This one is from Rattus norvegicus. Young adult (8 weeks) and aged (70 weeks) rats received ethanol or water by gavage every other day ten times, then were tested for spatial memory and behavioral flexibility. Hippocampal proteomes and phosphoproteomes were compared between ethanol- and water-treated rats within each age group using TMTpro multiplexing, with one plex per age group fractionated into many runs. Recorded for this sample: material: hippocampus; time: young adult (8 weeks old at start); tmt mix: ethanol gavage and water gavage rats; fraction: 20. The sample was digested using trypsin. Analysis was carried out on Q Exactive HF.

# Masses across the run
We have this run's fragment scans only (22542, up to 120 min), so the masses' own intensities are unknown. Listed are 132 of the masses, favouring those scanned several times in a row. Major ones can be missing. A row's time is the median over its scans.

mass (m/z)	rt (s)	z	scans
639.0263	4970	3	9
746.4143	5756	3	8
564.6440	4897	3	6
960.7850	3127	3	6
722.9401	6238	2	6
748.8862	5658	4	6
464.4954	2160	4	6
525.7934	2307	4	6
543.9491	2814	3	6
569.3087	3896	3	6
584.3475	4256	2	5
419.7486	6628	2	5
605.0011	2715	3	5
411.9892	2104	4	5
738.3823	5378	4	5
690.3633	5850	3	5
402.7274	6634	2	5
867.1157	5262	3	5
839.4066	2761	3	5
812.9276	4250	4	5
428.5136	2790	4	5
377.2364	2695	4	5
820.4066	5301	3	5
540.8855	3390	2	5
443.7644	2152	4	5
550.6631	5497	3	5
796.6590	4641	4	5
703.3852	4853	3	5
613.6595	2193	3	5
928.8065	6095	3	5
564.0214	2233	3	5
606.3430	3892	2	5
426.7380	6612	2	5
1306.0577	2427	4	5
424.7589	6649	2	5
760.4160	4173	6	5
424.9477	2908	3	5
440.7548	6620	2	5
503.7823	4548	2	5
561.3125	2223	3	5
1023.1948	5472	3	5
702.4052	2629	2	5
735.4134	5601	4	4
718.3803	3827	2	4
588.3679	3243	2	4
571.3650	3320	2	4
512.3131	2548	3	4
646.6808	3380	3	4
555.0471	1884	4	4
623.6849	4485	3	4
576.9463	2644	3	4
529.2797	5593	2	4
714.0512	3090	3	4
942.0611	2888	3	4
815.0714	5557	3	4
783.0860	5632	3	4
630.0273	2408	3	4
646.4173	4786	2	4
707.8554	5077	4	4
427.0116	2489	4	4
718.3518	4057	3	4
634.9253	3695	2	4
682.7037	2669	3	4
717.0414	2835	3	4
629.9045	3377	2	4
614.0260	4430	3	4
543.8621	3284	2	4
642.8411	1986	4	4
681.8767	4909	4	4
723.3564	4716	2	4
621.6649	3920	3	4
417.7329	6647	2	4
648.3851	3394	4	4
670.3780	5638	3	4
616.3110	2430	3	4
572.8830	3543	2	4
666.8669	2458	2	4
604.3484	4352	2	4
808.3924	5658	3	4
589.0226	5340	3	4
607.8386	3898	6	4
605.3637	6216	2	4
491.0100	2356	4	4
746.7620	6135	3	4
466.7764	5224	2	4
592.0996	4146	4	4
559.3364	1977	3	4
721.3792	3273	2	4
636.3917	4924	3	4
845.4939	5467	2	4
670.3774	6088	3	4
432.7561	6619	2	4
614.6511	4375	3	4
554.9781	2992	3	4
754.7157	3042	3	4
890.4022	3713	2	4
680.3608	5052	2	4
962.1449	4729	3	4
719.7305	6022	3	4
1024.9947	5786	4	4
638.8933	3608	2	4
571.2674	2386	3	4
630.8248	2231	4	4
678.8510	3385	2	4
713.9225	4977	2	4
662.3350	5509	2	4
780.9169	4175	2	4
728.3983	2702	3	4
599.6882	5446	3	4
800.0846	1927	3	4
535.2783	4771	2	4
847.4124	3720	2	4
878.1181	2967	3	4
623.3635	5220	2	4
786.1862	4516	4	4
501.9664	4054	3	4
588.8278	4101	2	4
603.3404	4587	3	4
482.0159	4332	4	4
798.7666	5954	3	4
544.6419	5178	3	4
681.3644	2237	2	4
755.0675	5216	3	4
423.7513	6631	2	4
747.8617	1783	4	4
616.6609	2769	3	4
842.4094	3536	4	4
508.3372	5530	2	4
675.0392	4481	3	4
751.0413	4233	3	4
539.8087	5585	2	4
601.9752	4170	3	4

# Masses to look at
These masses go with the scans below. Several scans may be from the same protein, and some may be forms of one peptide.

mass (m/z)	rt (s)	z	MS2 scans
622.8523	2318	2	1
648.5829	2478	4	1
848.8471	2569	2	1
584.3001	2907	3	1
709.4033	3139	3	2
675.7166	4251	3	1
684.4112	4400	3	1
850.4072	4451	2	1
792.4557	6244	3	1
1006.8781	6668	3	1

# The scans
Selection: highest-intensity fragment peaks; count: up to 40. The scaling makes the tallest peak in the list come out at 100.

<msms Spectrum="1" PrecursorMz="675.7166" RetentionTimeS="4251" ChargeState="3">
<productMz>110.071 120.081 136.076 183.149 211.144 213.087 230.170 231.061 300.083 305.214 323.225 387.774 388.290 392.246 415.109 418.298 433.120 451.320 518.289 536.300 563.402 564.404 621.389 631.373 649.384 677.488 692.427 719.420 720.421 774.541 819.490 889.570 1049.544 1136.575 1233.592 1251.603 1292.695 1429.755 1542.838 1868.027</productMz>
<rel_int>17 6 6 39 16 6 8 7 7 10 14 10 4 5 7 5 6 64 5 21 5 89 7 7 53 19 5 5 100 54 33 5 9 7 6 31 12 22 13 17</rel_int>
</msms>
Proposed sequence: (+304.21)-SGSLAVDN(+0.98)SDPILK(+304.21)
Chance of being right: 98%
Peak assignments:
ion	m/z
b5	720.421
y2	564.404
y1	451.320
y4	774.541
b4	649.384
internal PI-CO	183.149
b6	819.490
b10	1251.603
b3	536.300
y3	677.488
internal PI	211.144
whole tag	305.214
y4++	387.774
b8	1049.544
a4	621.389
b4-H2O	631.373
b9	1136.575
internal DN(+0.98)	231.061
internal DP	213.087
b10-H2O	1233.592
internal DN(+0.98)SD	433.120
b3-H2O	518.289
y5	889.570
b1	392.246
a5	692.427

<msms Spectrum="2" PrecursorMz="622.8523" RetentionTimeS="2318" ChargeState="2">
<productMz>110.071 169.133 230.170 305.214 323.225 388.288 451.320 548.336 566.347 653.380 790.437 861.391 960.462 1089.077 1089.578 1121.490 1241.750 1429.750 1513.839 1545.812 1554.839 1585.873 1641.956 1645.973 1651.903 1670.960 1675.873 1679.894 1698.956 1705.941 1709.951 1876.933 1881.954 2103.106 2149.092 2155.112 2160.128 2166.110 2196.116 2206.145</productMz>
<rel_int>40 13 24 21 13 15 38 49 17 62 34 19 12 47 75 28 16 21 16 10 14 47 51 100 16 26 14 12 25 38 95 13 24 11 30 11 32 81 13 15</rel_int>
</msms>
Proposed sequence: none found

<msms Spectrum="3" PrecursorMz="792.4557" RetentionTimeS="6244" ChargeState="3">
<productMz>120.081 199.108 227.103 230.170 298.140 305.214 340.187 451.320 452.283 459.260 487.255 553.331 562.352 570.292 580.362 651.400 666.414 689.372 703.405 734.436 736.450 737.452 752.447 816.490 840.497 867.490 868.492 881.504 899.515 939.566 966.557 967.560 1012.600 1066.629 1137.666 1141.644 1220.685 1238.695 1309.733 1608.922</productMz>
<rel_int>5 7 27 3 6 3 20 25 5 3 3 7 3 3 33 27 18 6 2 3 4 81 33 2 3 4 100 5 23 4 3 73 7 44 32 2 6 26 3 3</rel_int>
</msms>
Proposed sequence: (+304.21)-FTIAMVVAPELFTAEK(+304.21)
Chance of being right: 99%
Peak assignments:
ion	m/z
b5	868.492
b4	737.452
b6	967.560
b7	1066.629
y4	752.447
y2	580.362
b8	1137.666
internal PE	227.103
y3	651.400
y8	1238.695
y1	451.320
y5	899.515
internal PEL	340.187
b3	666.414
b2	553.331
y6	1012.600
internal PE-CO	199.108
internal APE	298.140
y8-H2O	1220.685
y5-H2O	881.504
b1	452.283
imm F	120.081
a6	939.566
y9	1309.733
whole tag	305.214
y2-H2O	562.352
a5	840.497
y4-H2O	734.436
internal PELF	487.255
y7	1141.644

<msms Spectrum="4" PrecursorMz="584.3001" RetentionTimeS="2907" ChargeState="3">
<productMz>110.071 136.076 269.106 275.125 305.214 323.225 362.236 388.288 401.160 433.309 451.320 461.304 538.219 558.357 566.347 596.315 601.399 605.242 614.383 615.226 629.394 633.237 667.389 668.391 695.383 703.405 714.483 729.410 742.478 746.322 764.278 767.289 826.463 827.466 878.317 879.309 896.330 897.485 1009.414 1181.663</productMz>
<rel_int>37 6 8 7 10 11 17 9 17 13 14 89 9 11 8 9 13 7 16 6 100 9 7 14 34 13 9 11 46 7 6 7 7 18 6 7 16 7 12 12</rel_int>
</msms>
Proposed sequence: (+304.21)-GVPALIENDHHMN
Chance of being right: 99%
Peak assignments:
ion	m/z
b4	629.394
b2	461.304
b5	742.478
imm H	110.071
b1	362.236
y3	401.160
y7	896.330
a4	601.399
a2	433.309
y8	1009.414
b3	558.357
whole tag	305.214
y4	538.219
a5	714.483
internal HM	269.106
y6	767.289
internal HH	275.125
y7-NH3	879.309
y7-H2O	878.317

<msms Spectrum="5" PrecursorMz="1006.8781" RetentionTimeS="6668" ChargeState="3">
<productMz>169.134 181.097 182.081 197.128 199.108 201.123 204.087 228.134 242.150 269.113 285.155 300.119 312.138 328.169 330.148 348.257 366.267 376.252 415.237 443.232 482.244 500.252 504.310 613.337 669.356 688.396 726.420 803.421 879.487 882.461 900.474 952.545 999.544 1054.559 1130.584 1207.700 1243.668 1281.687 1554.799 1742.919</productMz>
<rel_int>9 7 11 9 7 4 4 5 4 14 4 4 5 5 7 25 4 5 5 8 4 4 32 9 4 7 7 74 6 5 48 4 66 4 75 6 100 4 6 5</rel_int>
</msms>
Proposed sequence: (+304.21)-AQPSDPVMLPTMIGLLAEAGVQLLSY
Chance of being right: 90%
Peak assignments:
ion	m/z
b9	1243.668
b8	1130.584
b5	803.421
b7	999.544
b6	900.474
b2	504.310
a1	348.257
y2	269.113
y1	182.081
internal PV-CO	169.134
internal PTMIGL	613.337
internal PV	197.128
internal MLPT	443.232
internal PTM	330.148
b4	688.396
internal PT-H2O	181.097
internal PT	199.108
b12-H2O	1554.799
b6-H2O	882.461
internal PTM-H2O	312.138
b1	376.252
internal MIGL	415.237
b14	1742.919
internal PVM	328.169
internal VQ	228.134
internal PSD	300.119
internal LS	201.123
internal GVQ	285.155
internal QL	242.150
internal PTMIG	500.252

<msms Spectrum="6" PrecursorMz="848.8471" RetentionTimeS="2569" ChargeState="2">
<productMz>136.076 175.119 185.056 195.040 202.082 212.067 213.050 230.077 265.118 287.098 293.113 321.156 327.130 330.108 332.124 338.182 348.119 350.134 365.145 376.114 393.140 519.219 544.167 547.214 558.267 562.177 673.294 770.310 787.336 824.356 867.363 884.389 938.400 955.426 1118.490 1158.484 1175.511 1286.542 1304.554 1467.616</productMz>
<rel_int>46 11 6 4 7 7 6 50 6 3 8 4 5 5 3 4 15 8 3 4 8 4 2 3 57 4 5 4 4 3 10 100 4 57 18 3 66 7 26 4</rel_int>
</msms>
Proposed sequence: DNYEGYAPNDGYYR
Chance of being right: 99%
Peak assignments:
ion	m/z
y7	884.389
y10	1175.511
y4	558.267
y8	955.426
b2	230.077
imm Y	136.076
y11	1304.554
y9	1118.490
y1	175.119
y7-NH3	867.363
internal YEG	350.134
internal YE	293.113
b3	393.140
a2	202.082
y11-H2O	1286.542
b2-H2O	212.067
b2-NH3	213.050
internal YE-CO	265.118
internal PND	327.130
y5	673.294
y6	787.336
b3-NH3	376.114
y8-NH3	938.400
y2	338.182
y12	1467.616
y2-NH3	321.156
y6-NH3	770.310
b5-NH3	562.177
internal YEG-H2O	332.124
internal NDG	287.098
a3	365.145
y10-NH3	1158.484
internal PNDGY	547.214

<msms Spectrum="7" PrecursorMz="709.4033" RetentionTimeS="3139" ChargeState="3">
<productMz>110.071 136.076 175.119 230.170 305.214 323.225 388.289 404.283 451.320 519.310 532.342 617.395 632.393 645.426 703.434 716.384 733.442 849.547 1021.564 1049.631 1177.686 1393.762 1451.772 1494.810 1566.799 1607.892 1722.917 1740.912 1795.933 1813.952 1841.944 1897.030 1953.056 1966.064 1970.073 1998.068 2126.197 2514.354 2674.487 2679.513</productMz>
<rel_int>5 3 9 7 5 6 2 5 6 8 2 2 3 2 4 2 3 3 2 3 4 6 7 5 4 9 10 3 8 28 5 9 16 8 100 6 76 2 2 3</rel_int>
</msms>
Proposed sequence: (+304.21)-VDLTSEQAEK(+304.21)LER
Chance of being right: 99%
Peak assignments:
ion	m/z
precursor	2126.197
y12	1722.917
y11	1607.892
y1	175.119
b2	519.310
y9	1393.762
y10	1494.810
whole tag	305.214
b1	404.283
y7	1177.686
b3	632.393
y4	849.547
y6	1049.631
b4	733.442

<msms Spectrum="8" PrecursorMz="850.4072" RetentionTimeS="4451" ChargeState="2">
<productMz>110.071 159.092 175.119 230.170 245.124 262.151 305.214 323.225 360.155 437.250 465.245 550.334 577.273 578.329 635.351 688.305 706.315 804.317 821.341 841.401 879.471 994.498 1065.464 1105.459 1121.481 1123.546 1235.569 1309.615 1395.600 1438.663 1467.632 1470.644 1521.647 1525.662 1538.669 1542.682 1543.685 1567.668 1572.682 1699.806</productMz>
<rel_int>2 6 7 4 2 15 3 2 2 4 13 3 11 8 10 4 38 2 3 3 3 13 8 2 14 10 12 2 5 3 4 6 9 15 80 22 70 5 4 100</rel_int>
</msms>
Proposed sequence: (+304.21)-C(+57.02)LGPFDEWESR
Chance of being right: 99%
Peak assignments:
ion	m/z
precursor	1699.806
y5	706.315
y2	262.151
b1	465.245
b6	994.498
y10	1235.569
y4	577.273
b7	1123.546
b3	635.351
b2	578.329
y8	1065.464
y1	175.119
imm W	159.092
y5-H2O	688.305
a1	437.250
b5	879.471
whole tag	305.214
b9	1438.663
a2	550.334
y6	821.341
precursor-H2O++	841.401
b8	1309.615
y2-NH3	245.124
y6-NH3	804.317
internal PFD	360.155
y9-NH3	1105.459

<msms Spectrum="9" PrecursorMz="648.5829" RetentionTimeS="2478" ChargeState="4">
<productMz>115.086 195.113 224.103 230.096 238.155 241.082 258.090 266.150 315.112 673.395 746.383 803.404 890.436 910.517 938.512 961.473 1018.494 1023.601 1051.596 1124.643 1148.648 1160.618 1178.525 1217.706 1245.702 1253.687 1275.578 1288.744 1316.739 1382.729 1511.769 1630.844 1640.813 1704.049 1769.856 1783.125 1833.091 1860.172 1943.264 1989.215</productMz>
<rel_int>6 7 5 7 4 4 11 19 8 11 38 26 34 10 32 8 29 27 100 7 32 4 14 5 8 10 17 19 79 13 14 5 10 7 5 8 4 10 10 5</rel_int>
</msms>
Proposed sequence: (+304.21)-RPDQHLPPAPC(+57.02)GASGPPETFR
Chance of being right: 99%
Peak assignments:
ion	m/z
b6	1051.596
b9	1316.739
y6	746.383
y8	890.436
b7	1148.648
b5	938.512
y10	1018.494
a6	1023.601
y7	803.404
a9	1288.744
internal PPA	266.150
y12	1275.578
y11	1178.525
internal PC(+57.02)	258.090
b3	673.395
a5	910.517
internal PC(+57.02)G	315.112
b8	1245.702
y9	961.473
internal PC(+57.02)-CO	230.096
internal PP	195.113
b12	1630.844
a8	1217.706

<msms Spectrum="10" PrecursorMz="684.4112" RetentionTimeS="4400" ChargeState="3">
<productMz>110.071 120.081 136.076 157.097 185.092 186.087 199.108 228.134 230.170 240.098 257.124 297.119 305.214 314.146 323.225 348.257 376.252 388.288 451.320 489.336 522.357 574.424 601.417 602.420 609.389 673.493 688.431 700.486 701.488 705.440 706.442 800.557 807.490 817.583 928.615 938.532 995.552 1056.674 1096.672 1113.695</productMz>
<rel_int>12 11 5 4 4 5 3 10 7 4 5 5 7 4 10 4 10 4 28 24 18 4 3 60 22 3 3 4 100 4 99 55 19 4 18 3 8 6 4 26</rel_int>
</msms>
Proposed sequence: (+304.21)-ALIVVQQGMTPSAK(+304.21)
Chance of being right: 99%
Peak assignments:
ion	m/z
b4	701.488
y4	706.442
b3	602.420
b5	800.557
y1	451.320
b8	1113.695
b2	489.336
y3	609.389
y5	807.490
y2	522.357
b6	928.615
b1	376.252
internal VQ	228.134
y7	995.552
whole tag	305.214
b7	1056.674
internal QQ	257.124
internal QG	186.087
a1	348.257
internal PS-CO	157.097
b8-NH3	1096.672
a3	574.424
internal QQG	314.146
internal PS	185.092
internal TP	199.108
a4	673.493
y4-H2O	688.431
y6	938.532

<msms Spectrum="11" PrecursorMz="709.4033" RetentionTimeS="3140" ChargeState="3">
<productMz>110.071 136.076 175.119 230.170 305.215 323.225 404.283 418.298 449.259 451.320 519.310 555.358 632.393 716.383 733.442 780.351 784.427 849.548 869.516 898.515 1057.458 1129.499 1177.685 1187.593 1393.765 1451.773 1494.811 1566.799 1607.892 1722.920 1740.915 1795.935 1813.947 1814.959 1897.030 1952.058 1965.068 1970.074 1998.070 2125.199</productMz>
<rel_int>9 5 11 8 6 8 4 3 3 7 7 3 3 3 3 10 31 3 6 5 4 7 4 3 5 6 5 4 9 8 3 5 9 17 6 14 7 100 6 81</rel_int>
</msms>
The same precursor as scan 7 and at about the same time. The peaks in common include scan 7's b4, y1, y4, y7, y9, y10, y11 and y12.
Proposed sequence: (+304.21)-VDLTSEQAEK(+304.21)LER
Chance of being right: 99%
Peak assignments:
ion	m/z
y1	175.119
y11	1607.892
y12	1722.920
b2	519.310
whole tag	305.215
y10	1494.811
y9	1393.765
y7	1177.685
b1	404.283
b3	632.393
b4	733.442
y4	849.548

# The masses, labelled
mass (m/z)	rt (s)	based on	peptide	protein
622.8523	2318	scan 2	not assigned	-
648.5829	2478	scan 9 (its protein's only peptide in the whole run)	(+304.21)-RPDQHLPPAPC(+57.02)GASGPPETFR	Numbl (rests on one peptide)
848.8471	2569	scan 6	DNYEGYAPNDGYYR	Sv2b
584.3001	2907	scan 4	(+304.21)-GVPALIENDHHMN	Agl
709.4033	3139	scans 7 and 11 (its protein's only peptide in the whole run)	(+304.21)-VDLTSEQAEK(+304.21)LER	Fam98b (rests on one peptide)
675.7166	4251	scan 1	(+304.21)-SGSLAVDN(+0.98)SDPILK(+304.21)	Agl
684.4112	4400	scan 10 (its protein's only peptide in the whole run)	(+304.21)-ALIVVQQGMTPSAK(+304.21)	Polr2e (rests on one peptide)
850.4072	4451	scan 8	(+304.21)-C(+57.02)LGPFDEWESR	Agl
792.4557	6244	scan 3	(+304.21)-FTIAMVVAPELFTAEK(+304.21)	Agl
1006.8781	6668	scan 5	(+304.21)-AQPSDPVMLPTMIGLLAEAGVQLLSY	Phgdh

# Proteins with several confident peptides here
- Scans 1, 3, 4 and 8: 4 peptides of Glycogen debranching enzyme (Agl, A6HVA9). These scans cover residues 136-146, 270-282, 876-889 and 1381-1396 of its 1532 residues.